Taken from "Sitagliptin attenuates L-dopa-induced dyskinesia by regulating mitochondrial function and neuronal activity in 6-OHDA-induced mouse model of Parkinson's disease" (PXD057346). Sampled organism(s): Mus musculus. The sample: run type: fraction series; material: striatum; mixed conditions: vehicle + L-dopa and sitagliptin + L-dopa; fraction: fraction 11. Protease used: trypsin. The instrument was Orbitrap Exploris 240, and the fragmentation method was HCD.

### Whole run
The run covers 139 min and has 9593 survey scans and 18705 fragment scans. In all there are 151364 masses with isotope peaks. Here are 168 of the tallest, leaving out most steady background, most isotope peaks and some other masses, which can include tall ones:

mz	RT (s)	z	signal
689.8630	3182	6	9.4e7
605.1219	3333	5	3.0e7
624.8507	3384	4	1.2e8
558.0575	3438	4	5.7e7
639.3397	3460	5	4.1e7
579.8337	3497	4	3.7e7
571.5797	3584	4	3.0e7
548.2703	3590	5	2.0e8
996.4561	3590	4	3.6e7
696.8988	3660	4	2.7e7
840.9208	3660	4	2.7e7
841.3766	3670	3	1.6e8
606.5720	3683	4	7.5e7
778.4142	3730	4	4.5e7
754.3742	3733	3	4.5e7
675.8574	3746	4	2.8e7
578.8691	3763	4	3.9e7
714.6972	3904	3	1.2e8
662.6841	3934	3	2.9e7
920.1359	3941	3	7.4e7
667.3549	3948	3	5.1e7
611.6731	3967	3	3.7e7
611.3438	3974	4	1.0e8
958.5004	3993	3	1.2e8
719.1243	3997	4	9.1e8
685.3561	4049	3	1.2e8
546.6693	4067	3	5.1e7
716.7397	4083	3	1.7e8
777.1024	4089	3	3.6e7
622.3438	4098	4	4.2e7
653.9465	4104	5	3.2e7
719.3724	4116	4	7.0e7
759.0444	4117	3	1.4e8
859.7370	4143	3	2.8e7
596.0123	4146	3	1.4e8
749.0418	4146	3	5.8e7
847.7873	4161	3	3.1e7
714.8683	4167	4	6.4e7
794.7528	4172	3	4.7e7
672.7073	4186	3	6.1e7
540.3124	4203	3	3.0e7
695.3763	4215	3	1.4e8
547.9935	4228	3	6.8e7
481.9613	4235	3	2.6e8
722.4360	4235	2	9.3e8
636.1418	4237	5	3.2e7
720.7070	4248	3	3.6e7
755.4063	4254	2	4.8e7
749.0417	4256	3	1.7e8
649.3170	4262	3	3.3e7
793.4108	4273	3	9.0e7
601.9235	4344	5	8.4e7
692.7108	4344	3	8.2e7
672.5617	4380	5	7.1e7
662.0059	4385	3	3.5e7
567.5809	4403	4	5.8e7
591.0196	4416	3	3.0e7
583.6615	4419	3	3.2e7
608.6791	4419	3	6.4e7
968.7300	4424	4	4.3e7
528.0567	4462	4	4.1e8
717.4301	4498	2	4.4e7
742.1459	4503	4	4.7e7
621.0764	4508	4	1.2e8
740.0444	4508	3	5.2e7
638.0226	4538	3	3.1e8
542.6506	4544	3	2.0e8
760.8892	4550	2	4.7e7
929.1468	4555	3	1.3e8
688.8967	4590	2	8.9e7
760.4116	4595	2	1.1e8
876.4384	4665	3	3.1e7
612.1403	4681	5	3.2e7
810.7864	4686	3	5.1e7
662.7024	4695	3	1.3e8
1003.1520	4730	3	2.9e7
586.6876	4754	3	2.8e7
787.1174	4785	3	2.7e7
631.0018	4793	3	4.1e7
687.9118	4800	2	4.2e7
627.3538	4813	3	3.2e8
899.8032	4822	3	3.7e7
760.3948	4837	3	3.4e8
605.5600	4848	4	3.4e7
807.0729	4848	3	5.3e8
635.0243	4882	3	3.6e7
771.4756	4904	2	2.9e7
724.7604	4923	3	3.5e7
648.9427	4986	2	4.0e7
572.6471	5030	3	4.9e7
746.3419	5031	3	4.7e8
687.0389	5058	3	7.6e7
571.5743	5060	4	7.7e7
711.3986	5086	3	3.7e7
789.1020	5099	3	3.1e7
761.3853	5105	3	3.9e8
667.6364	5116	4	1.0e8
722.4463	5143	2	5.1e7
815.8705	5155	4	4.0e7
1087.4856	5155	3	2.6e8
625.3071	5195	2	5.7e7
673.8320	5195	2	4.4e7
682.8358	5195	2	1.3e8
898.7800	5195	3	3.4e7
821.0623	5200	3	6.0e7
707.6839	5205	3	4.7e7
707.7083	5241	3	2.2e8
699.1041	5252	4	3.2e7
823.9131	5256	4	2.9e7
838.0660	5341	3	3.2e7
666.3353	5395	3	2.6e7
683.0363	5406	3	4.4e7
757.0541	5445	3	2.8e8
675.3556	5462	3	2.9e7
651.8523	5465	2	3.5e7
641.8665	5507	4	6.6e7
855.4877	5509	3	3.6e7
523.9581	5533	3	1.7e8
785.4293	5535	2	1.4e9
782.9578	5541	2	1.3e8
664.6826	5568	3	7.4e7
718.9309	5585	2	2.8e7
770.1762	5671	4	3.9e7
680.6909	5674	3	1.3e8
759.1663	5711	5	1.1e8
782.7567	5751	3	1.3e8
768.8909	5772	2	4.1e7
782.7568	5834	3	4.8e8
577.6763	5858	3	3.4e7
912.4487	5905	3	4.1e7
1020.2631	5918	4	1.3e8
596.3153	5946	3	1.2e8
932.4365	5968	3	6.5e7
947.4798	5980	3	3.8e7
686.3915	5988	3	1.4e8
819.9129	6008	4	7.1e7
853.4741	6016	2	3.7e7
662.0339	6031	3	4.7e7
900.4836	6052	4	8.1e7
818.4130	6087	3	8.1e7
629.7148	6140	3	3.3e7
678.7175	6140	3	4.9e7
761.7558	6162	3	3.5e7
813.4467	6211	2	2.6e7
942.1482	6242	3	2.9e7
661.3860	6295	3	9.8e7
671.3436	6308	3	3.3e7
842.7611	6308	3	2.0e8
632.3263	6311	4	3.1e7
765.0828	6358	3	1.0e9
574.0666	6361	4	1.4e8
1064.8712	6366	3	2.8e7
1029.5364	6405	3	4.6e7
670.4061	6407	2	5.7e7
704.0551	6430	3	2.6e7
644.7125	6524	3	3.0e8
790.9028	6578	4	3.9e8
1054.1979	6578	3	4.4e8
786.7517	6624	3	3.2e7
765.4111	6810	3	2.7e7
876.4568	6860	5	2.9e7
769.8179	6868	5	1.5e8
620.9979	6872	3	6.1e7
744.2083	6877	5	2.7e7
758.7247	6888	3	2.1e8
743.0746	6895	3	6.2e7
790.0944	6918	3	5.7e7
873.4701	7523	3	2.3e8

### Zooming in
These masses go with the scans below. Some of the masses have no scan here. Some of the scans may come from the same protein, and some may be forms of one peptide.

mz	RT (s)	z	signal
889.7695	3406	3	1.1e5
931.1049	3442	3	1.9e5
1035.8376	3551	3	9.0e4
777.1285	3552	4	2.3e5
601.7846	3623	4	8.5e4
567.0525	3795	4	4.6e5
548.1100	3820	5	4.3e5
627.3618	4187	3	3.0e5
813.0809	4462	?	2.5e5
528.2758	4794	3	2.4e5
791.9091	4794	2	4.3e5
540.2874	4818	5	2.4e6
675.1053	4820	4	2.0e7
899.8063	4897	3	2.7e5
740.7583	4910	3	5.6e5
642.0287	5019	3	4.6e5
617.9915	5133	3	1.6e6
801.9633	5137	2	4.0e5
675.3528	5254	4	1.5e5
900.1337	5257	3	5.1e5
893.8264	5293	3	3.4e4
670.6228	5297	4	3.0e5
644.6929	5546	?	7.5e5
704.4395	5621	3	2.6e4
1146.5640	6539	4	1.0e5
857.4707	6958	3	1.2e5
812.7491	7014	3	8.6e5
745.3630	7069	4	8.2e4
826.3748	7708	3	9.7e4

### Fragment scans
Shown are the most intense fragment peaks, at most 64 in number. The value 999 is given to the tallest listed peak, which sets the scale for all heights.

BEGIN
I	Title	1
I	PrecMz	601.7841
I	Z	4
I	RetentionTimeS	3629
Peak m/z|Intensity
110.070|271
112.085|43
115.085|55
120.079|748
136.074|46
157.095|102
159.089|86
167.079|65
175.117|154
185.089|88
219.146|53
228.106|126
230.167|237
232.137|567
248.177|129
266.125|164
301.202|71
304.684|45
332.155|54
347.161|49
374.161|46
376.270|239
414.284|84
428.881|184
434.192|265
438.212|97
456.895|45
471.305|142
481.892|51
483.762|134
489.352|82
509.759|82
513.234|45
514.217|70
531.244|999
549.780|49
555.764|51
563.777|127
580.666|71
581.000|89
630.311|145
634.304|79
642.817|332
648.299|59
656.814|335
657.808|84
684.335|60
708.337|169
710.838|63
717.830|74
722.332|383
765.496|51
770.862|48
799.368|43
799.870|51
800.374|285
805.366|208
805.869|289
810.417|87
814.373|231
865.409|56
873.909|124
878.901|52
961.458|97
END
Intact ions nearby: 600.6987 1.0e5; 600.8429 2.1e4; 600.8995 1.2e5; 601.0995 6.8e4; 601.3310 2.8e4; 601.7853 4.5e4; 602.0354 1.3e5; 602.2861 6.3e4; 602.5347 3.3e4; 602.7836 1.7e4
Annotation: 531.244 (y5), 120.079 (imm F), 232.137 (y2), 722.332 (b10^2+), 656.814 (b9^2+), 805.869 (b12-H2O^2+ isotope), 110.070 (imm H), 434.192 (y4), 230.167 (whole tag), 814.373 (b12^2+), 805.366 (b12-H2O^2+), 266.125 (y5^2+), 175.117 (y1), 630.311 (y6), 471.305 (b3), 483.762 (b7^2+), 563.777 (b8^2+), 157.095 (internal PS-CO), 961.458 (y9), 438.212 (b9^3+), 185.089 (internal PS), 810.417 (b6), 159.089 (imm W), 414.284 (b2), 301.202 (b1), 514.217 (y5-NH3), 167.079 (internal PS-H2O), 648.299 (b9-NH3^2+), 332.155 (internal PSF), 878.901 (b13-H2O^2+), 481.892 (b10^3+), 347.161 (y3), 770.862 (b11^2+), 513.234 (y5-H2O), 304.684 (b4^2+), 112.085 (imm R-NH3)
Best match: (tmt)-ALGHSDRC(cam)WMPSFVPSDGR, probability 0.99
Source protein: MKIAA1400 protein (Pcdh10, Q80TE2)

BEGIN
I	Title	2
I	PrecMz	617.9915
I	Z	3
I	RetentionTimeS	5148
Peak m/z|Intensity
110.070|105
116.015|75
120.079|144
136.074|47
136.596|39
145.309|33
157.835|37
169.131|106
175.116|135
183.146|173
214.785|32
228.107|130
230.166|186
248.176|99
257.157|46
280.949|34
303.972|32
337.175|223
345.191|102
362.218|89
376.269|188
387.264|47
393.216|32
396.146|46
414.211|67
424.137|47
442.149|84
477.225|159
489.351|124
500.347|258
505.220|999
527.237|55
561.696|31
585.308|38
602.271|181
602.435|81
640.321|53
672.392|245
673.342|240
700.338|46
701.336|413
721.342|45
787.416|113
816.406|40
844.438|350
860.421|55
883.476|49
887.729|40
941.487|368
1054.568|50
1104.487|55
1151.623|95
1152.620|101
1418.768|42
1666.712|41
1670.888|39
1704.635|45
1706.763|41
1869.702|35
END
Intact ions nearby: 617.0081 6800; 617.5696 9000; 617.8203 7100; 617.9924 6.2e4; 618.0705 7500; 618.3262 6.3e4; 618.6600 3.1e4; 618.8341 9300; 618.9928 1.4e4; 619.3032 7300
Annotation: 505.220 (b2), 701.336 (b4), 941.487 (y9), 844.438 (y8), 500.347 (y4), 672.392 (y6), 673.342 (a4), 230.166 (whole tag), 602.271 (b3), 477.225 (a2), 175.116 (y1), 787.416 (y7), 345.191 (b1), 1152.620 (y11 isotope), 1151.623 (y11), 442.149 (internal PGDGD), 414.211 (y8-NH3^2+), 1054.568 (y10), 387.264 (y3), 257.157 (y2-NH3)
Best match: (tmt)-DC(cam)PVPLPGDGDLLVR, probability 0.99
Source protein: Prostaglandin reductase-3 (Ptgr3, Q8BGC4)

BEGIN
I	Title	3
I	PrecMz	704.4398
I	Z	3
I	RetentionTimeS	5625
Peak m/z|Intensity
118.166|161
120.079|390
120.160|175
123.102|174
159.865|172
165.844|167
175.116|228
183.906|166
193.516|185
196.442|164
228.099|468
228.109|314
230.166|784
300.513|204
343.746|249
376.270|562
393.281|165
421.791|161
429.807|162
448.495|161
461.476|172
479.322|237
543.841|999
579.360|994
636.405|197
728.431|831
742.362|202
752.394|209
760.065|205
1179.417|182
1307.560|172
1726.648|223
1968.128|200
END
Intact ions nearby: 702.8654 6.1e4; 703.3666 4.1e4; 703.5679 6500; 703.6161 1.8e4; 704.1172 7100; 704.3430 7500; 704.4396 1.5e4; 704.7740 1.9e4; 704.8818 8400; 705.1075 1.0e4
Annotation: 543.841 (b6^2+), 579.360 (b7^2+), 728.431 (y6), 230.166 (whole tag), 120.079 (imm F), 343.746 (b2^2+), 479.322 (b5^2+), 175.116 (y1), 393.281 (b3^2+)
Best match: (tmt)-K(tmt)VVTAEAIIPFPLVR, probability 0.90
Source protein: Protein misato homolog 1 (Msto1, Q2YDW2)

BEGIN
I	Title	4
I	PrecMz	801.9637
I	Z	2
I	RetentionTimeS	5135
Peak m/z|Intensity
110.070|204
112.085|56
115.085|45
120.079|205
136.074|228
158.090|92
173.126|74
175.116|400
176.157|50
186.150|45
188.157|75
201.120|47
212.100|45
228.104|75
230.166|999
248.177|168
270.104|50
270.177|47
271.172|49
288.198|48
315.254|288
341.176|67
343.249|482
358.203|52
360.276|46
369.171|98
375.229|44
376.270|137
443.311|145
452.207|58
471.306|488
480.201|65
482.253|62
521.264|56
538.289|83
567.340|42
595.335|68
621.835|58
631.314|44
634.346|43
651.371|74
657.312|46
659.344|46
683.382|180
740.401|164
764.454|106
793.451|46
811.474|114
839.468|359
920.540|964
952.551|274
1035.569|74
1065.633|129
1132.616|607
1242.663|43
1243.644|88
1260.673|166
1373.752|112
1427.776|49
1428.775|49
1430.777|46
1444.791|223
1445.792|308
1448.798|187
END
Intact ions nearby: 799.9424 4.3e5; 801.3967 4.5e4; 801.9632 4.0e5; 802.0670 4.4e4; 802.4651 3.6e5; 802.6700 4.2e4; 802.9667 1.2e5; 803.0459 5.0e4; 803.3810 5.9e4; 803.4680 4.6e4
Annotation: 230.166 (whole tag), 920.540 (y8), 1132.616 (y10), 471.306 (b2), 343.249 (b1), 175.116 (y1), 839.468 (b6), 315.254 (a1), 952.551 (b7), 136.074 (imm Y), 683.382 (b4), 1260.673 (y11), 740.401 (b5), 443.311 (a2), 1065.633 (b8), 811.474 (a6), 764.454 (y6), 369.171 (internal PDGV), 158.090 (y1-NH3), 1243.644 (y11-NH3), 538.289 (y4), 651.371 (y5), 1035.569 (y9), 173.126 (internal SI-CO), 595.335 (internal PDGVIL), 482.253 (internal PDGVI), 621.835 (y11-H2O^2+), 112.085 (imm R-NH3), 521.264 (y4-NH3), 358.203 (y3-NH3), 270.104 (internal PDG), 271.172 (y2-NH3), 288.198 (y2), 201.120 (internal SI), 270.177 (internal GVI), 793.451 (precursor-NH3^2+), 375.229 (y3), 634.346 (y5-NH3), 1242.663 (y11-H2O)
Best match: (tmt)-LQPDGVILYSIR, probability 0.99
Source protein: Gamma-aminobutyric acid receptor subunit delta (Gabrd, P22933)

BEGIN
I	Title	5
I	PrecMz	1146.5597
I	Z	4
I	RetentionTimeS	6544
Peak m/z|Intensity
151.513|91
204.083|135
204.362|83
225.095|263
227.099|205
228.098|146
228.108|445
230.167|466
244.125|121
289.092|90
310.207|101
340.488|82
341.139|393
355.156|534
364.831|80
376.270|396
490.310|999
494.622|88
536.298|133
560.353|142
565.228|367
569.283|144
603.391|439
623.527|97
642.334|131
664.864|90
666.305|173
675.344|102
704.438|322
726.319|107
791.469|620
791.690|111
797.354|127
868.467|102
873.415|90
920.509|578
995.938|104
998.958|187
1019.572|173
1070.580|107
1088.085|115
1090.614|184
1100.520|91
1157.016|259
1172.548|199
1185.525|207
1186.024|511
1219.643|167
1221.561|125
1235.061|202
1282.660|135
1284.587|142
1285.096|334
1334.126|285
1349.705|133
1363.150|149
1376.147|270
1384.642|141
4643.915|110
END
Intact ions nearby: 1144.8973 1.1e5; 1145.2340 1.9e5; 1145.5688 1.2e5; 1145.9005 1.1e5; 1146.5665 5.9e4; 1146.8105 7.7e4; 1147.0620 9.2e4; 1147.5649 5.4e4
Annotation: 490.310 (y2), 791.469 (y5), 920.509 (y6), 355.156 (internal PEQ), 1186.024 (b19^2+ isotope), 230.167 (whole tag), 603.391 (y3), 376.270 (y1), 341.139 (internal PQD), 565.228 (b5), 1285.096 (b21^2+ isotope), 704.438 (y4), 1334.126 (b22^2+), 1376.147 (b23-NH3^2+), 225.095 (b2), 1157.016 (b18^2+), 1185.525 (b19^2+), 227.099 (internal PE), 1235.061 (b20^2+), 998.958 (b15^2+), 1090.614 (y8), 666.305 (b15^3+), 1019.572 (y7), 1219.643 (y9), 1284.587 (b21^2+), 1384.642 (b23^2+), 726.319 (internal PEQIEE)
Best match: SHPQDPIDTK(tmt)DFEQEC(cam)GVGVVVTPEQIEEAVESTINK(tmt), probability 0.90
Source protein: Glutamine--tRNA ligase (Qars1, Q8BML9)

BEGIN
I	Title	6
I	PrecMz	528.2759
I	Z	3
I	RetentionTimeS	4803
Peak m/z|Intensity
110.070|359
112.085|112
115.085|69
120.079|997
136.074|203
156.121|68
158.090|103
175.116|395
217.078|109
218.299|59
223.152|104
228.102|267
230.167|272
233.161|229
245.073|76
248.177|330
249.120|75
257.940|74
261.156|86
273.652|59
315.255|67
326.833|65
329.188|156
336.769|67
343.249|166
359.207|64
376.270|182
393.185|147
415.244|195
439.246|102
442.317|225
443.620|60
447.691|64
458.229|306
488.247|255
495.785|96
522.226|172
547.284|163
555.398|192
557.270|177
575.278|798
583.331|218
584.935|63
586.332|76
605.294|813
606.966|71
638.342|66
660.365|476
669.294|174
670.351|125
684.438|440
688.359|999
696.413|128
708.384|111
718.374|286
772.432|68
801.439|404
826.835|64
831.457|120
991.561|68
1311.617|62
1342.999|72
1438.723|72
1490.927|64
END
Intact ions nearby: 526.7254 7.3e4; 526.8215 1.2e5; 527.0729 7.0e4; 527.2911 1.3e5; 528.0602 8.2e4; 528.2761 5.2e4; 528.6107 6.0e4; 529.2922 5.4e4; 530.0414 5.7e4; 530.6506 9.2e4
Annotation: 688.359 (b4), 120.079 (imm F), 605.294 (y5-CH4SO), 575.278 (b3), 660.365 (a4), 801.439 (b5), 175.116 (y1), 458.229 (y4-CH4SO), 718.374 (y6-CH4SO), 230.167 (whole tag), 488.247 (b2), 557.270 (b3-H2O), 669.294 (y5), 522.226 (y4), 547.284 (a3), 329.188 (y3-CH4SO), 393.185 (y3), 670.351 (b4-H2O), 831.457 (y7-CH4SO), 112.085 (imm R-NH3), 158.090 (y1-NH3), 359.207 (b1)
Best match: (tmt)-EESLLLFEAM(ox)R, probability 0.99
Source protein: Glutamine--tRNA ligase (Qars1, Q8BML9)

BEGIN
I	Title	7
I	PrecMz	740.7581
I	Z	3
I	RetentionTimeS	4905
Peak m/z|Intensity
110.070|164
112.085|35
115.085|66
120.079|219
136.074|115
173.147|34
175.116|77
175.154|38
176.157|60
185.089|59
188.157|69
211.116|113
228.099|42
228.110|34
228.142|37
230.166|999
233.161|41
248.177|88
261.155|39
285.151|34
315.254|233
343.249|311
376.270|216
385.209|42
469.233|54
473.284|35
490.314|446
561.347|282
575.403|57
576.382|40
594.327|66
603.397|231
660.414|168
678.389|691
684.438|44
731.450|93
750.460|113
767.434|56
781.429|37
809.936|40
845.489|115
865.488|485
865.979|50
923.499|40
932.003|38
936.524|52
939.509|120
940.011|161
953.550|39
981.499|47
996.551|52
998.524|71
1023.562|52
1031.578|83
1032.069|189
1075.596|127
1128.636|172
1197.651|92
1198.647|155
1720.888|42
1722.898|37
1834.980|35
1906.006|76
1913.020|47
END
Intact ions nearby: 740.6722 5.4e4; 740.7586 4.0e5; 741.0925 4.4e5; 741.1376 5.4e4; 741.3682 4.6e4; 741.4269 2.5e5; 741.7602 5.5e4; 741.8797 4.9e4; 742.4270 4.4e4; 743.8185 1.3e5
Annotation: 230.166 (whole tag), 678.389 (y11^2+), 865.488 (b5), 490.314 (b2), 343.249 (b1), 561.347 (y3), 315.254 (a1), 603.397 (b3), 120.079 (imm F), 376.270 (y1), 1128.636 (y9), 660.414 (y4), 940.011 (y15^2+ isotope), 1075.596 (b7-NH3), 939.509 (y15^2+), 845.489 (y6), 750.460 (b4), 731.450 (y5), 185.089 (internal PS), 575.403 (a3), 469.233 (internal PSVNA), 936.524 (b6), 865.979 (b14^2+), 233.161 (internal FI-CO), 261.155 (internal FI), 228.142 (internal AR), 112.085 (imm R-NH3), 473.284 (y2-NH3), 285.151 (internal VNA)
Best match: (tmt)-IFIFDARPSVNAVANK(tmt), probability 0.99
Source protein: Phosphatidylinositol-3,5-bisphosphate 3-phosphatase MTMR2 (Mtmr2, Q9Z2D1)

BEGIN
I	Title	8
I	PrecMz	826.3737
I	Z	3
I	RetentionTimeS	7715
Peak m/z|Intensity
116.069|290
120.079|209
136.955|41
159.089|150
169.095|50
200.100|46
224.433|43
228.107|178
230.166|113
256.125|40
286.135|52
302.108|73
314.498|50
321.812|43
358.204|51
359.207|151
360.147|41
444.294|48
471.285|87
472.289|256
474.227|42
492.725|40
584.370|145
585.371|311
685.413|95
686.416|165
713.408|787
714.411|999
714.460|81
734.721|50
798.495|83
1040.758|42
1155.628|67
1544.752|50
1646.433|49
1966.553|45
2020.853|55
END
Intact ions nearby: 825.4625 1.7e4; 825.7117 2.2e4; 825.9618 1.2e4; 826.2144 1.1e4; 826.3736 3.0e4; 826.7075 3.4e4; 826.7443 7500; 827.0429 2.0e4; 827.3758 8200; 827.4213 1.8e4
Annotation: no assignments
Best match: unknown

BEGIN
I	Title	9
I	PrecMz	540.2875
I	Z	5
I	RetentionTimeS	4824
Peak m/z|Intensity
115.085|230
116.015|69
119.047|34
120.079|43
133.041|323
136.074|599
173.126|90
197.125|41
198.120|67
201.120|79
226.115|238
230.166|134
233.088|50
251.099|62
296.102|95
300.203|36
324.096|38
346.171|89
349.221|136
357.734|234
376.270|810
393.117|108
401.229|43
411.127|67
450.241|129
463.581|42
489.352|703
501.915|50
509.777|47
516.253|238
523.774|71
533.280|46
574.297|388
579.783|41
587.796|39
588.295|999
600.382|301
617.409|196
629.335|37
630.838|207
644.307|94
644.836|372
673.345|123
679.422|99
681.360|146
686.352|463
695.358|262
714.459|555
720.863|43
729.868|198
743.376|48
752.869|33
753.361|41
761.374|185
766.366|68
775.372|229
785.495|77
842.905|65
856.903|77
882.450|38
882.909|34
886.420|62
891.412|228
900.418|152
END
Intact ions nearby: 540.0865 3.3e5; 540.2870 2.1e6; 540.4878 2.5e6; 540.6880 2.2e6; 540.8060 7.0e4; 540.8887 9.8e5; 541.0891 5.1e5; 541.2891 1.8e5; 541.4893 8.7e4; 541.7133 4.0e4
Annotation: 588.295 (b8^2+), 376.270 (y1), 489.352 (y2), 136.074 (imm Y), 714.459 (y4), 686.352 (b10-H2O^2+), 644.836 (b9^2+), 133.041 (imm C(cam)), 600.382 (y3-NH3), 695.358 (b10^2+), 516.253 (b3), 226.115 (internal PQ), 357.734 (y4^2+), 775.372 (b11^2+), 891.412 (b13-H2O^2+), 617.409 (y3), 900.418 (b13^2+), 349.221 (y4-NH3^2+), 230.166 (whole tag), 450.241 (b6^2+), 393.117 (internal C(cam)YS-H2O), 296.102 (internal C(cam)Y-CO), 644.307 (b4), 173.126 (internal SL-CO), 201.120 (internal SL), 856.903 (b12^2+), 785.495 (y5), 523.774 (b7^2+), 766.366 (b11-H2O^2+), 198.120 (internal PQ-CO), 411.127 (internal C(cam)YS), 251.099 (internal YS), 233.088 (internal YS-H2O), 743.376 (b5), 401.229 (b2), 120.079 (imm F), 579.783 (b8-NH3^2+), 324.096 (internal C(cam)Y), 882.450 (b6-NH3)
Best match: (tmt)-GNDQVRFELTC(cam)YSLAPQIK(tmt), probability 0.99
Source protein: Argininosuccinate synthase (Ass1, P16460)

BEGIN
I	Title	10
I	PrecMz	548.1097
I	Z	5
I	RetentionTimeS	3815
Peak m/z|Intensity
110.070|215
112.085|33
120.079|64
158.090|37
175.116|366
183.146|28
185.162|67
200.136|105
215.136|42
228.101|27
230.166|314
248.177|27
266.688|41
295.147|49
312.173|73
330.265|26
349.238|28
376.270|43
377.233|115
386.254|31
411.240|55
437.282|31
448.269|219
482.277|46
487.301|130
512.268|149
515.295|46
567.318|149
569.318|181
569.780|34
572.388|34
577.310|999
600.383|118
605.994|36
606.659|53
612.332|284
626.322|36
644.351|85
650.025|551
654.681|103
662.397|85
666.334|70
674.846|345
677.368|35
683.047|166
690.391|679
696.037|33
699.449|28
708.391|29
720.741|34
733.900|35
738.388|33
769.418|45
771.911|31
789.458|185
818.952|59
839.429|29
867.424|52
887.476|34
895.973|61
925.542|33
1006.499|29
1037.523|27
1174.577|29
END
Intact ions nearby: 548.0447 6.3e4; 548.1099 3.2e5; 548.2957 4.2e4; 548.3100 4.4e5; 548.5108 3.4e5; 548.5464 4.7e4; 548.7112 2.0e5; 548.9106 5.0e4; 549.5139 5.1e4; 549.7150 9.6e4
Annotation: 577.310 (b3), 690.391 (b4), 650.025 (y14^3+), 175.116 (y1), 674.846 (y11^2+), 230.166 (whole tag), 612.332 (y13^3+), 448.269 (b2), 110.070 (imm H), 789.458 (b5), 569.318 (y12^3+), 683.047 (y15^3+), 512.268 (y8^2+), 487.301 (internal EK(tmt)), 600.383 (internal LEK(tmt)), 377.233 (b1), 662.397 (a4), 312.173 (y2), 666.334 (y11-NH3^2+), 120.079 (imm F), 411.240 (y3), 867.424 (y7), 295.147 (y2-NH3), 482.277 (y4), 158.090 (y1-NH3), 626.322 (y10^2+), 569.780 (y9^2+), 720.741 (y16^3+), 112.085 (imm R-NH3), 738.388 (y6), 1006.499 (y8-NH3), 349.238 (a1), 699.449 (internal VLEK(tmt))
Best match: (tmt)-FAELVLEK(tmt)PLDREQQAVHR, probability 0.99
Source protein: MKIAA1400 protein (Pcdh10, Q80TE2)

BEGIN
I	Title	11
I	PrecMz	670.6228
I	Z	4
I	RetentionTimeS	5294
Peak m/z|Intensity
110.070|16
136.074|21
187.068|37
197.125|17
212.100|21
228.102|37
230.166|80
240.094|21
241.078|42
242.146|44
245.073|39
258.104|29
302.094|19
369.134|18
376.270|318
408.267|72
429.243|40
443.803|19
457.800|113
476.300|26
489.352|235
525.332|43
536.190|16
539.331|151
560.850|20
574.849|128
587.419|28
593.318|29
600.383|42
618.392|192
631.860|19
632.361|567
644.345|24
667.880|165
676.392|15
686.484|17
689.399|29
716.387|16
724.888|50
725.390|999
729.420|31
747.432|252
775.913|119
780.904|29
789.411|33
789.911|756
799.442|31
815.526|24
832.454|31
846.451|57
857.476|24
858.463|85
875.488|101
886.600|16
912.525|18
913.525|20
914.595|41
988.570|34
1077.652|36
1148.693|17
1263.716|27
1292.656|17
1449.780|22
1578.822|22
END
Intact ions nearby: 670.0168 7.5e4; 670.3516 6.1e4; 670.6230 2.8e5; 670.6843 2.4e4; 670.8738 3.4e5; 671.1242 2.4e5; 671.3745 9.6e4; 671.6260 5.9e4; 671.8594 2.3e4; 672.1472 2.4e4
Annotation: 725.390 (b9^2+), 789.911 (b10^2+), 632.361 (b7^2+), 376.270 (y1), 747.432 (y4), 489.352 (y2), 618.392 (y3), 667.880 (b8^2+), 539.331 (b5^2+), 574.849 (b6^2+), 457.800 (b4^2+), 875.488 (y5), 858.463 (y5-NH3), 230.166 (whole tag), 408.267 (b3^2+), 846.451 (b11^2+), 242.146 (internal LQ), 600.383 (y3-H2O), 914.595 (b4), 429.243 (y5-H2O^2+), 245.073 (internal DE), 187.068 (internal AD), 1077.652 (b5), 988.570 (y6), 729.420 (y4-H2O), 780.904 (b10-H2O^2+), 258.104 (internal QE), 587.419 (b1), 1263.716 (b7), 815.526 (b3), 857.476 (y5-H2O), 1449.780 (b9), 1578.822 (b10), 136.074 (imm Y), 240.094 (internal QE-H2O), 302.094 (internal DAD), 1148.693 (b6), 686.484 (b2), 716.387 (b9-H2O^2+), 886.600 (a4)
Best match: (tmt)-K(tmt)VEVYADADEILQEEIK(tmt), probability 0.99
Source protein: E3 ubiquitin-protein ligase BRE1B (Rnf40, Q3U319)

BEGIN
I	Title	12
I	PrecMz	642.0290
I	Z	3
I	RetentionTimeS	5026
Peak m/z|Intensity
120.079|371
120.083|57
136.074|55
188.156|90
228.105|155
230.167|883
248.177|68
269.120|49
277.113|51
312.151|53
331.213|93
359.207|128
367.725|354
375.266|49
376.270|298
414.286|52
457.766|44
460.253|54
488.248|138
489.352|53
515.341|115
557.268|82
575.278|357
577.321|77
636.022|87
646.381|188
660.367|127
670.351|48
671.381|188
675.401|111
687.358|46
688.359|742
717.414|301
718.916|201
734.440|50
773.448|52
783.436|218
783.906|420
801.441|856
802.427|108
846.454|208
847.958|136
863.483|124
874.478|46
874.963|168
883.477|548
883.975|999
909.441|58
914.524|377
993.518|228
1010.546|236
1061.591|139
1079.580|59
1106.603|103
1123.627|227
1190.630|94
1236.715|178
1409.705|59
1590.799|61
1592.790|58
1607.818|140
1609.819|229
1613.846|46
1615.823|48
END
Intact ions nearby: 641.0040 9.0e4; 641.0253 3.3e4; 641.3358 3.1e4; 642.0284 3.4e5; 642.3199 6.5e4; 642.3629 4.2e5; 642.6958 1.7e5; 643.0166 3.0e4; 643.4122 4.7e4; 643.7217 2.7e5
Against scan 6, this peptide measures about 341.26 Da heavier. The peaks in common include that scan's b1, b2, b3, b4 and b5. Shifted by that mass: that scan's y3 to 734.440 (y4 here), y4 to 863.483 (y5 here), y5 to 1010.546 (y6 here).
Annotation: 230.167 (whole tag), 801.441 (b5), 688.359 (b4), 914.524 (b6), 120.079 (imm F), 575.278 (b3), 367.725 (y4^2+), 717.414 (y4-NH3), 376.270 (y1), 1010.546 (y6), 993.518 (y6-NH3), 1123.627 (y7), 783.436 (y11^2+), 846.454 (y5-NH3), 718.916 (y10^2+), 646.381 (y3-NH3), 1236.715 (y8), 1061.591 (b7), 488.248 (b2), 359.207 (b1), 660.367 (a4), 863.483 (y5), 515.341 (y2-NH3), 675.401 (y9^2+), 1106.603 (y7-NH3), 1190.630 (b8), 331.213 (a1), 636.022 (precursor-H2O^3+), 557.268 (b3-H2O), 460.253 (a2), 773.448 (a5), 277.113 (internal FE), 734.440 (y4), 670.351 (b4-H2O)
Best match: (tmt)-EESLLLFEAMRK(tmt), probability 0.99
Source protein: Glutamine--tRNA ligase (Qars1, Q8BML9)

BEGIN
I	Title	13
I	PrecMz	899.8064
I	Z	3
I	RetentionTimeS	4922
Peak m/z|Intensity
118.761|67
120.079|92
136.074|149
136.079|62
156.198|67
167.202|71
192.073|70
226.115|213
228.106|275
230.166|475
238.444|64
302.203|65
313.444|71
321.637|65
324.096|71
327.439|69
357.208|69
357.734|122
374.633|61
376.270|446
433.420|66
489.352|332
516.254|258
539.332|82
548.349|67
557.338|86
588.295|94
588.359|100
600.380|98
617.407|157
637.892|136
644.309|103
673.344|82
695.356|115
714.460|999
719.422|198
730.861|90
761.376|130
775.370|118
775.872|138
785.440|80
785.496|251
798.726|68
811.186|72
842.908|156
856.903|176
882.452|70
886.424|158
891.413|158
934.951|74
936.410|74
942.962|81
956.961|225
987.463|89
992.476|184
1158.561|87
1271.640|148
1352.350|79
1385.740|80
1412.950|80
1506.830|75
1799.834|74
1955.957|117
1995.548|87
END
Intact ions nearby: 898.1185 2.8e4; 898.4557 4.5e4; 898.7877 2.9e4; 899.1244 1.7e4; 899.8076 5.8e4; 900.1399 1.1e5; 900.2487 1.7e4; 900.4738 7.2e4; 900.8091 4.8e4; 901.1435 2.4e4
Same neutral mass as scan 9, in a different charge state, but 2 min later. Recurring here: scan 9's b11^2+, b12^2+, y1, y2, y3, y4, y4^2+ and y5.
Annotation: 714.460 (y4), 230.166 (whole tag), 376.270 (y1), 489.352 (y2), 516.254 (b3), 785.496 (y5), 956.961 (b14^2+), 226.115 (internal PQ), 992.476 (b15^2+), 856.903 (b12^2+), 891.413 (b13-H2O^2+), 617.407 (y3), 136.074 (imm Y), 1271.640 (b9-NH3), 775.872 (b11^2+ isotope), 357.734 (y4^2+), 775.370 (b11^2+), 695.356 (b10^2+), 644.309 (b4), 600.380 (y3-NH3), 588.295 (b8^2+), 120.079 (imm F), 1158.561 (b8-NH3), 1799.834 (b13), 324.096 (internal C(cam)Y), 882.452 (b6-NH3)
Best match: (tmt)-GNDQVRFELTC(cam)YSLAPQIK(tmt), probability 0.99
Source protein: Argininosuccinate synthase (Ass1, P16460)

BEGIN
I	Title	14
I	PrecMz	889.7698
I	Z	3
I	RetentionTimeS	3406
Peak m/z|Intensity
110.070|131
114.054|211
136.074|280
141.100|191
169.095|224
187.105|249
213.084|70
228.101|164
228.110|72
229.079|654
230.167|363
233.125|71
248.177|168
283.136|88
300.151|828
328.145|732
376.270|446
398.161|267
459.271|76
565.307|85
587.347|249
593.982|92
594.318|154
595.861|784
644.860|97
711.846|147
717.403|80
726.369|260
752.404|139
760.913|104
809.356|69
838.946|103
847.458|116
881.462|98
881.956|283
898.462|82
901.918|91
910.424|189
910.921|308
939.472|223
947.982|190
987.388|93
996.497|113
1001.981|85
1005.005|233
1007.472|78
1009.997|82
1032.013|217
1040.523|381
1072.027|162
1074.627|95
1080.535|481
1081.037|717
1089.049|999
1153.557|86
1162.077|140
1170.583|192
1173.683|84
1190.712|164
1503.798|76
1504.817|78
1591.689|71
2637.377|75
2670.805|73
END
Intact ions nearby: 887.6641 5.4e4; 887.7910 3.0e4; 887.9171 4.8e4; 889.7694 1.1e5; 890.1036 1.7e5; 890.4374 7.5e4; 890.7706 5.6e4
Annotation: 1089.049 (y18^2+), 300.151 (a3), 595.861 (y8^2+), 328.145 (b3), 1081.037 (y18-NH3^2+ isotope), 229.079 (b2), 1080.535 (y18-NH3^2+), 376.270 (y1), 1040.523 (y17^2+), 230.167 (whole tag), 881.956 (y14-NH3^2+), 136.074 (imm Y), 398.161 (internal PAND), 587.347 (y8-NH3^2+), 1005.005 (y16^2+), 169.095 (internal PA), 939.472 (y15-NH3^2+), 1032.013 (y17-NH3^2+), 114.054 (b1), 1170.583 (y19^2+), 141.100 (internal PA-CO), 947.982 (y15^2+), 1190.712 (y8), 1162.077 (y19-NH3^2+), 752.404 (y11-NH3^2+), 996.497 (y16-NH3^2+), 760.913 (y11^2+), 881.462 (y14-H2O^2+), 644.860 (y9-NH3^2+), 1074.627 (y7-NH3), 283.136 (internal PAN), 1173.683 (y8-NH3), 717.403 (y10^2+), 1503.798 (y11-NH3)
Best match: (ac)-ADVYPANDSTASQDVANRFARK(tmt), probability 0.90
Source protein: Protein kinase C (Prkca, Q4VA93)

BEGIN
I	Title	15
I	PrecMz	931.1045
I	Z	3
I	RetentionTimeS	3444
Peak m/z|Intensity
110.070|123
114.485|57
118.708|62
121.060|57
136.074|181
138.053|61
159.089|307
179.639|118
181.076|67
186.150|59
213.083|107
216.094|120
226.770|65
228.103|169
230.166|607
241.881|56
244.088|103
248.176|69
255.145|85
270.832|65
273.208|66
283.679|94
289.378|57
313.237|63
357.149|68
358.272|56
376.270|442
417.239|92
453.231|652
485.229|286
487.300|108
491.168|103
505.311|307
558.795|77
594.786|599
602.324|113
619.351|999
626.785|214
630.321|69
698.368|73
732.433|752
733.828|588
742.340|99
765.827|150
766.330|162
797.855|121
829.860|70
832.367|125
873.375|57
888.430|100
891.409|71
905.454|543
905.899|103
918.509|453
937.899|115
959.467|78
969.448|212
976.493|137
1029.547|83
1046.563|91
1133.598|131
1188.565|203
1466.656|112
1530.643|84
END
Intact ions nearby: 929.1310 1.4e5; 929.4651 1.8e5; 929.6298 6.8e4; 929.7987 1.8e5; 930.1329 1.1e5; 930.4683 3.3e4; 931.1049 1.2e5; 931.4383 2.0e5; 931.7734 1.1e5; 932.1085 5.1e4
Annotation: 619.351 (y3), 732.433 (y4), 230.166 (whole tag), 905.454 (b6-CH4SO), 918.509 (y5), 376.270 (y1), 505.311 (y2), 159.089 (imm W), 485.229 (b6^2+), 626.785 (b9^2+), 969.448 (b6), 1188.565 (b9-CH4SO), 136.074 (imm Y), 766.330 (b11^2+ isotope), 765.827 (b11^2+), 976.493 (b7-CH4SO), 1133.598 (y7), 216.094 (internal QS), 602.324 (y3-NH3), 1466.656 (b11-CH4SO), 487.300 (y2-H2O), 213.083 (internal PD), 491.168 (internal PDYD), 244.088 (internal DQ), 1046.563 (y6), 1530.643 (b11), 1029.547 (y6-NH3), 558.795 (y7-NH3^2+), 829.860 (b12^2+), 873.375 (b13^2+), 358.272 (a1)
Best match: (tmt)-RYTM(ox)GDAPDYDQSQWLNEK(tmt), probability 0.99
Source protein: Glutathione S-transferase Mu 7 (Gstm7, Q80W21)

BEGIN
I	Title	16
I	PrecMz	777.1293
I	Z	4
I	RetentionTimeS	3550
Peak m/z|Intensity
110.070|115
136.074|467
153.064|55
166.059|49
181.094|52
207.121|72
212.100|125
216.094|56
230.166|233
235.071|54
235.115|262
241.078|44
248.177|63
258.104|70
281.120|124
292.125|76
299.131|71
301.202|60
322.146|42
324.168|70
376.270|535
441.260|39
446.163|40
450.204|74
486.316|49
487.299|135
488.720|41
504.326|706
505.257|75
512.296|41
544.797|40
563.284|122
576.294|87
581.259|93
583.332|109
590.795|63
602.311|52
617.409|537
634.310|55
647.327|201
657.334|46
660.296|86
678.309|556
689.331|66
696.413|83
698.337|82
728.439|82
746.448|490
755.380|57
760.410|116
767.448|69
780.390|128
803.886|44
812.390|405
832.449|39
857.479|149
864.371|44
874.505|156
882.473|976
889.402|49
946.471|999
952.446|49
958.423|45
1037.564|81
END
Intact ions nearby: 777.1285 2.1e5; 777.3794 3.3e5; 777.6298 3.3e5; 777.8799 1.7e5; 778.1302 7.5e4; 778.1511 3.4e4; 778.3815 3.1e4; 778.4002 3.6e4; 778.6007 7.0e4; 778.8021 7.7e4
Annotation: 946.471 (b8), 882.473 (b8-CH4SO), 504.326 (y2), 678.309 (internal PHSQLD), 617.409 (y3), 376.270 (y1), 746.448 (y4), 136.074 (imm Y), 812.390 (b14^2+), 235.115 (internal PH), 230.166 (whole tag), 647.327 (b5), 874.505 (y5), 857.479 (y5-NH3), 487.299 (y2-NH3), 212.100 (internal PN), 281.120 (internal PNS-H2O), 563.284 (internal PHSQL), 760.410 (b6), 110.070 (imm H), 583.332 (b5-CH4SO), 576.294 (b4), 696.413 (b6-CH4SO), 698.337 (b12^2+), 728.439 (y4-H2O), 1037.564 (y6), 292.125 (internal YQ), 505.257 (b3), 450.204 (internal PHSQ), 207.121 (internal PH-CO), 299.131 (internal PNS), 258.104 (internal QE), 767.448 (b7-CH4SO), 689.331 (b12-H2O^2+), 590.795 (b10^2+), 301.202 (b1), 216.094 (internal SQ), 634.310 (b11^2+), 235.071 (internal SM(ox)), 952.446 (b17-H2O^2+), 486.316 (y2-H2O), 322.146 (internal PHS), 512.296 (b4-CH4SO), 446.163 (internal PNSM(ox)), 441.260 (b3-CH4SO)
Best match: (tmt)-AGM(ox)AAIADPHSQLDPNSM(ox)YQELQK(tmt), probability 0.99
Source protein: Long-chain fatty acid transport protein 1 (Slc27a1, Q60714)

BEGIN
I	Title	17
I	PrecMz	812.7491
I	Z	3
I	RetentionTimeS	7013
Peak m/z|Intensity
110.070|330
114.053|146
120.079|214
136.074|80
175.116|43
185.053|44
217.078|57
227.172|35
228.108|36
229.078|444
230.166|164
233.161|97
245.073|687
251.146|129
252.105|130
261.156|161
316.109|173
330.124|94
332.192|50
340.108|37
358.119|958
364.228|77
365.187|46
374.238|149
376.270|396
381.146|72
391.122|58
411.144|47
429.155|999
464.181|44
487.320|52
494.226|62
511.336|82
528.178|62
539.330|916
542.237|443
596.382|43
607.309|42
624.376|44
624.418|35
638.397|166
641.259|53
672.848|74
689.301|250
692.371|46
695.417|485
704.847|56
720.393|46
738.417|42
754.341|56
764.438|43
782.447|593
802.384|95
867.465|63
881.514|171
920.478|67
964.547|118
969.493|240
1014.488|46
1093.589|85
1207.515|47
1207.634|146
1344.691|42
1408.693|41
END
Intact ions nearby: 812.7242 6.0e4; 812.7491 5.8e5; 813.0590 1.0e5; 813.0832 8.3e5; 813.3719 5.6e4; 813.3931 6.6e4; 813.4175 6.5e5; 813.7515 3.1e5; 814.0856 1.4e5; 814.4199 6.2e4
Annotation: 429.155 (b4), 358.119 (b3), 539.330 (y2), 245.073 (internal DE), 782.447 (y5), 695.417 (y4), 229.078 (b2), 542.237 (b5), 376.270 (y1), 110.070 (imm H), 689.301 (b6), 120.079 (imm F), 316.109 (internal DEA), 881.514 (y6), 638.397 (y3), 230.166 (whole tag), 261.156 (internal LF), 374.238 (internal LFL), 114.053 (b1), 1207.634 (y9-CH4SO), 252.105 (internal HN), 251.146 (internal LH), 964.547 (y7-CH4SO), 233.161 (internal LF-CO), 802.384 (b7), 330.124 (a3), 1093.589 (y8-CH4SO), 136.074 (imm Y), 364.228 (internal LLH), 381.146 (internal HNE), 494.226 (internal LHNE), 528.178 (internal HNEM(ox)), 391.122 (internal NEM(ox)), 217.078 (internal DE-CO), 704.847 (b12^2+), 487.320 (internal LFLL), 332.192 (internal ALF), 411.144 (b4-H2O), 365.187 (internal LHN), 764.438 (y5-H2O), 1344.691 (y10-CH4SO), 1408.693 (b12), 340.108 (b3-H2O), 227.172 (internal LL)
Best match: (ac)-ADEALFLLLHNEM(ox)VSGVYK(tmt), probability 0.99
Source protein: Trafficking protein particle complex subunit 6B (Trappc6b, Q9D289)

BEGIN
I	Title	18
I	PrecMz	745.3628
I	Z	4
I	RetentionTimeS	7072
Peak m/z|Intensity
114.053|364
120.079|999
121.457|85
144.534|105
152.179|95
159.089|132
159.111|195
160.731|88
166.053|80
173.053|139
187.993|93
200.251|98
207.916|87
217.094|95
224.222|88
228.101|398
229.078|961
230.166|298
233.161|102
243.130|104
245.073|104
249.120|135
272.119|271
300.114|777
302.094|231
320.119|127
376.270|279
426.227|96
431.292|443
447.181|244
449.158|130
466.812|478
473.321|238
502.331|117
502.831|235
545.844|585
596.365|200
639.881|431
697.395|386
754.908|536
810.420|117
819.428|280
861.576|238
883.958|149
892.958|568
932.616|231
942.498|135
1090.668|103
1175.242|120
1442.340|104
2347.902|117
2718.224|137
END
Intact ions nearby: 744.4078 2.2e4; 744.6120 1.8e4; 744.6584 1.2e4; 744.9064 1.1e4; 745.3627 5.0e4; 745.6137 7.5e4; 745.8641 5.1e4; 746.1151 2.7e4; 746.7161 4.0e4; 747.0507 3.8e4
Annotation: 120.079 (imm F), 229.078 (b2), 300.114 (b3), 545.844 (y7^2+), 892.958 (y13^2+), 754.908 (y11^2+), 466.812 (y5^2+), 431.292 (y4^2+), 639.881 (y9^2+), 697.395 (y10^2+), 114.053 (b1), 230.166 (whole tag), 819.428 (y12^2+), 376.270 (y1), 272.119 (a3), 447.181 (b4), 861.576 (y4), 302.094 (internal GDE), 932.616 (y5), 596.365 (y8^2+), 883.958 (y13-H2O^2+), 173.053 (internal GD), 942.498 (y14^2+), 449.158 (internal FGDE), 320.119 (internal FGD), 810.420 (y12-H2O^2+), 502.331 (y6^2+), 245.073 (internal DE), 243.130 (internal EL)
Best match: (ac)-ADAFGDELFSVFEDDSTSAAGAK(tmt)K(tmt), probability 0.99
Source protein: Exosome RNA helicase MTR4 (Mtrex, Q9CZU3)

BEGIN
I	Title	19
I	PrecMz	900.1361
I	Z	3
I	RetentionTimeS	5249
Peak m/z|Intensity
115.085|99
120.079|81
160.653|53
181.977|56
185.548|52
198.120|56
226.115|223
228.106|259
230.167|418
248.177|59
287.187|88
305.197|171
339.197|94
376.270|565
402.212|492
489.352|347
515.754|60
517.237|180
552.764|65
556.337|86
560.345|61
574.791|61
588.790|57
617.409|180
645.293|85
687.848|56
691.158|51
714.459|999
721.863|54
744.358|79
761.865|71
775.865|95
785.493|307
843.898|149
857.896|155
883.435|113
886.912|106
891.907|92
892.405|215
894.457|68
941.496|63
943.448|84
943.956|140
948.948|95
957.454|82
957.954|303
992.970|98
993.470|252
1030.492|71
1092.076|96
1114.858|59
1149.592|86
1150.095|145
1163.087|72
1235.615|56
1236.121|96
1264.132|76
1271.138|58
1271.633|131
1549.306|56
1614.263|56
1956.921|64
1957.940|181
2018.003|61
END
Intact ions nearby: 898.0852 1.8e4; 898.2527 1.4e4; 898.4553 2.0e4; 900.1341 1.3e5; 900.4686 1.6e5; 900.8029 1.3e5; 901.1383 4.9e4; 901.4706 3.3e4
Compared with scan 9, the neutral mass is about 0.99 Da heavier. Recurring here: scan 9's y1, y2, y3, y4 and y5. Shifted by that mass, divided by the ion's charge: scan 9's b2 to 402.212, b3 to 517.237, b4 to 645.293, b5 to 744.358, b8^2+ to 588.790.
Annotation: 714.459 (y4), 376.270 (y1), 402.212 (b2), 230.167 (whole tag), 489.352 (y2), 785.493 (y5), 226.115 (internal PQ), 892.405 (b13-NH3^2+), 517.237 (b3), 617.409 (y3), 1271.633 (b9-H2O), 883.435 (b6-NH3), 992.970 (b15^2+), 775.865 (b11^2+), 339.197 (internal PQI), 891.907 (b13-H2O^2+), 287.187 (b1), 645.293 (b4), 957.454 (b14^2+), 120.079 (imm F), 744.358 (b5), 1030.492 (b7-NH3), 894.457 (precursor-NH3^3+), 515.754 (b7-NH3^2+), 588.790 (b8^2+), 198.120 (internal PQ-CO)
Best match: (tmt)-GN(deam)DQVRFELTC(cam)YSLAPQIK(tmt), probability 0.99
Source protein: Argininosuccinate synthase (Ass1, P16460)

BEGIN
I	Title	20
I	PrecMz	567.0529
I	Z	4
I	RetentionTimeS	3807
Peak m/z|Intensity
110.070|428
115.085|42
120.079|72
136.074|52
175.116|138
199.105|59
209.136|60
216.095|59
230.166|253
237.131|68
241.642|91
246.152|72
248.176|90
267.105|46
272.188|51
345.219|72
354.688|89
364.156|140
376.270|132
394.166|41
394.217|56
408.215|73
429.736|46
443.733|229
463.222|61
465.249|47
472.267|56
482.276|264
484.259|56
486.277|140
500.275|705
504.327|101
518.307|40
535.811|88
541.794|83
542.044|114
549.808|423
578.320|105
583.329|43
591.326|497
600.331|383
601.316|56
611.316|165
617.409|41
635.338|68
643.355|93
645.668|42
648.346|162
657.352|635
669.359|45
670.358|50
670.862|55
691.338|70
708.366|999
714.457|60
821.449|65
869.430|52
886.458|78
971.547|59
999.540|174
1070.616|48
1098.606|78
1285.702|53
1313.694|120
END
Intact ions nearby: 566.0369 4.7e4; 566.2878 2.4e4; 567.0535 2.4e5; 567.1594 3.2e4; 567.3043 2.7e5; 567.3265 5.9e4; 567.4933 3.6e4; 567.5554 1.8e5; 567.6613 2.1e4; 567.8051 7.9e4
Annotation: 708.366 (y6), 500.275 (b6^2+), 657.352 (b9^2+), 591.326 (b8-H2O^2+), 110.070 (imm H), 549.808 (b7^2+), 600.331 (b8^2+), 482.276 (y4), 230.166 (whole tag), 443.733 (b5^2+), 999.540 (b6), 611.316 (y5), 648.346 (b9-H2O^2+), 364.156 (internal PEH), 175.116 (y1), 1313.694 (b9), 241.642 (y4^2+), 354.688 (y6^2+), 886.458 (b5), 1098.606 (b7), 408.215 (b4^2+), 246.152 (y2), 345.219 (y3), 691.338 (y6-NH3), 237.131 (internal HV), 821.449 (y7), 463.222 (internal PEHV), 209.136 (internal HV-CO), 971.547 (a6), 216.095 (internal TN), 484.259 (y13^3+), 1285.702 (a9), 869.430 (b5-NH3), 1070.616 (a7), 465.249 (y4-NH3), 267.105 (internal EH), 669.359 (b3-NH3)
Best match: (tmt)-RWNEALVTNMLPEHVAR, probability 0.99
Source protein: Adenylate cyclase type 3 (Adcy3, Q8VHH7)

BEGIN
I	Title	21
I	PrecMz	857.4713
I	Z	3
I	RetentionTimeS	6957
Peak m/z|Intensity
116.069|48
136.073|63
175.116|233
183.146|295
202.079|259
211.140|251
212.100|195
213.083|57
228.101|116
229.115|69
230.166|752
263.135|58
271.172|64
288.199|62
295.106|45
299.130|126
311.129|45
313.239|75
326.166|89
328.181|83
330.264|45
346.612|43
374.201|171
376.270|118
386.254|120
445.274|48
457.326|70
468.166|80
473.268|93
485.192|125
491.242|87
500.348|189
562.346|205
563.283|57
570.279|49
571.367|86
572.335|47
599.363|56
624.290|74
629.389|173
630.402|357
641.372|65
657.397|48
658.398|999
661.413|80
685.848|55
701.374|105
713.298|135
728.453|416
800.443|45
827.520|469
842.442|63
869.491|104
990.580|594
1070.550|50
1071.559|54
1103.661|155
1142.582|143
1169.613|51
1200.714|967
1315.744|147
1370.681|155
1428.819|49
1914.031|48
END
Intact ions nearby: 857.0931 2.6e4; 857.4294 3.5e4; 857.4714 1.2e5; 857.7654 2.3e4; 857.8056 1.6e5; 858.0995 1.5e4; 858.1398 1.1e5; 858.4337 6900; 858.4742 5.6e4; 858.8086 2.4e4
Annotation: 658.398 (b4), 1200.714 (y10), 230.166 (whole tag), 990.580 (y8), 827.520 (y7), 728.453 (y6), 630.402 (a4), 183.146 (internal PL-CO), 202.079 (b2), 211.140 (internal PL), 175.116 (y1), 212.100 (internal PN), 500.348 (y4), 629.389 (y5), 374.201 (internal PLY), 1103.661 (y9), 1370.681 (b11), 1315.744 (y11), 1142.582 (b9), 299.130 (internal PNS), 485.192 (internal PNSGE), 701.374 (internal PLYVVE), 869.491 (b6), 473.268 (internal PLYV), 326.166 (internal LDP), 491.242 (internal YVVE), 571.367 (internal NVK(tmt)), 328.181 (internal VVE), 457.326 (internal VK(tmt)), 229.115 (internal LD), 641.372 (b4-NH3), 271.172 (y2-NH3), 136.073 (imm Y), 288.199 (y2), 263.135 (internal YV), 213.083 (internal DP), 563.283 (b9-NH3^2+), 685.848 (b11^2+), 1428.819 (y12), 572.335 (internal PLYVV)
Best match: SNVK(tmt)PNSGELDPLYVVEVLLR, probability 0.99
Source protein: Exosome RNA helicase MTR4 (Mtrex, Q9CZU3)

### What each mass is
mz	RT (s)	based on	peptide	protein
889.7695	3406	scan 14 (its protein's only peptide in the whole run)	(ac)-ADVYPANDSTASQDVANRFARK(tmt)	Prkca (rests on one peptide)
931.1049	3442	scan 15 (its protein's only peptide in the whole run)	(tmt)-RYTM(ox)GDAPDYDQSQWLNEK(tmt)	Gstm7 (rests on one peptide)
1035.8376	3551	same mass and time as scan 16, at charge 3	(tmt)-AGM(ox)AAIADPHSQLDPNSM(ox)YQELQK(tmt)	Slc27a1
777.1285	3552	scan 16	(tmt)-AGM(ox)AAIADPHSQLDPNSM(ox)YQELQK(tmt)	Slc27a1
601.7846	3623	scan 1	(tmt)-ALGHSDRC(cam)WMPSFVPSDGR	Pcdh10
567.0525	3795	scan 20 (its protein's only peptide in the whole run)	(tmt)-RWNEALVTNMLPEHVAR	Adcy3 (rests on one peptide)
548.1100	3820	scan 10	(tmt)-FAELVLEK(tmt)PLDREQQAVHR	Pcdh10
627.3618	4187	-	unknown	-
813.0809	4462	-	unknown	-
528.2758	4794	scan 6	(tmt)-EESLLLFEAM(ox)R	Qars1
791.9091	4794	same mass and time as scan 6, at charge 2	(tmt)-EESLLLFEAM(ox)R	Qars1
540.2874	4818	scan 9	(tmt)-GNDQVRFELTC(cam)YSLAPQIK(tmt)	Ass1
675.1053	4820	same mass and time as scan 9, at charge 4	(tmt)-GNDQVRFELTC(cam)YSLAPQIK(tmt)	Ass1
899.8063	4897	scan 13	(tmt)-GNDQVRFELTC(cam)YSLAPQIK(tmt)	Ass1
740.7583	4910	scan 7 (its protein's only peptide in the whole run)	(tmt)-IFIFDARPSVNAVANK(tmt)	Mtmr2 (rests on one peptide)
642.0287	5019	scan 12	(tmt)-EESLLLFEAMRK(tmt)	Qars1
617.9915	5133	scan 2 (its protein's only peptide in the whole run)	(tmt)-DC(cam)PVPLPGDGDLLVR	Ptgr3 (rests on one peptide)
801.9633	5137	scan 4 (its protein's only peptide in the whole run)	(tmt)-LQPDGVILYSIR	Gabrd (rests on one peptide)
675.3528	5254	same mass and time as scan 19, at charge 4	(tmt)-GN(deam)DQVRFELTC(cam)YSLAPQIK(tmt)	Ass1
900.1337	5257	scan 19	(tmt)-GN(deam)DQVRFELTC(cam)YSLAPQIK(tmt)	Ass1
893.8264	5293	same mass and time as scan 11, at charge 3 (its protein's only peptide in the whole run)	(tmt)-K(tmt)VEVYADADEILQEEIK(tmt)	Rnf40 (rests on one peptide)
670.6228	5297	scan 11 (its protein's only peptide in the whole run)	(tmt)-K(tmt)VEVYADADEILQEEIK(tmt)	Rnf40 (rests on one peptide)
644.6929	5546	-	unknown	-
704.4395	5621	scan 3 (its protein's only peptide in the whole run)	(tmt)-K(tmt)VVTAEAIIPFPLVR	Msto1 (rests on one peptide)
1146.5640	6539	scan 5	SHPQDPIDTK(tmt)DFEQEC(cam)GVGVVVTPEQIEEAVESTINK(tmt)	Qars1
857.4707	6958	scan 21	SNVK(tmt)PNSGELDPLYVVEVLLR	Mtrex
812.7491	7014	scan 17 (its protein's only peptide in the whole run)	(ac)-ADEALFLLLHNEM(ox)VSGVYK(tmt)	Trappc6b (rests on one peptide)
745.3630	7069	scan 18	(ac)-ADAFGDELFSVFEDDSTSAAGAK(tmt)K(tmt)	Mtrex
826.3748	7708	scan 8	unknown	-

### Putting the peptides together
- Scans 1 and 10: 2 peptides of MKIAA1400 protein (Pcdh10, Q80TE2). These scans cover residues 238-256 and 1004-1022 of its 1098 residues.
- Scans 5, 6 and 12: 3 peptides of Glutamine--tRNA ligase (Qars1, Q8BML9). These scans cover residues 96-132 and 381-392 of its 775 residues.
- Scans 18 and 21: 2 peptides of Exosome RNA helicase MTR4 (Mtrex, Q9CZU3). These scans cover residues 2-25 and 679-699 of its 1040 residues.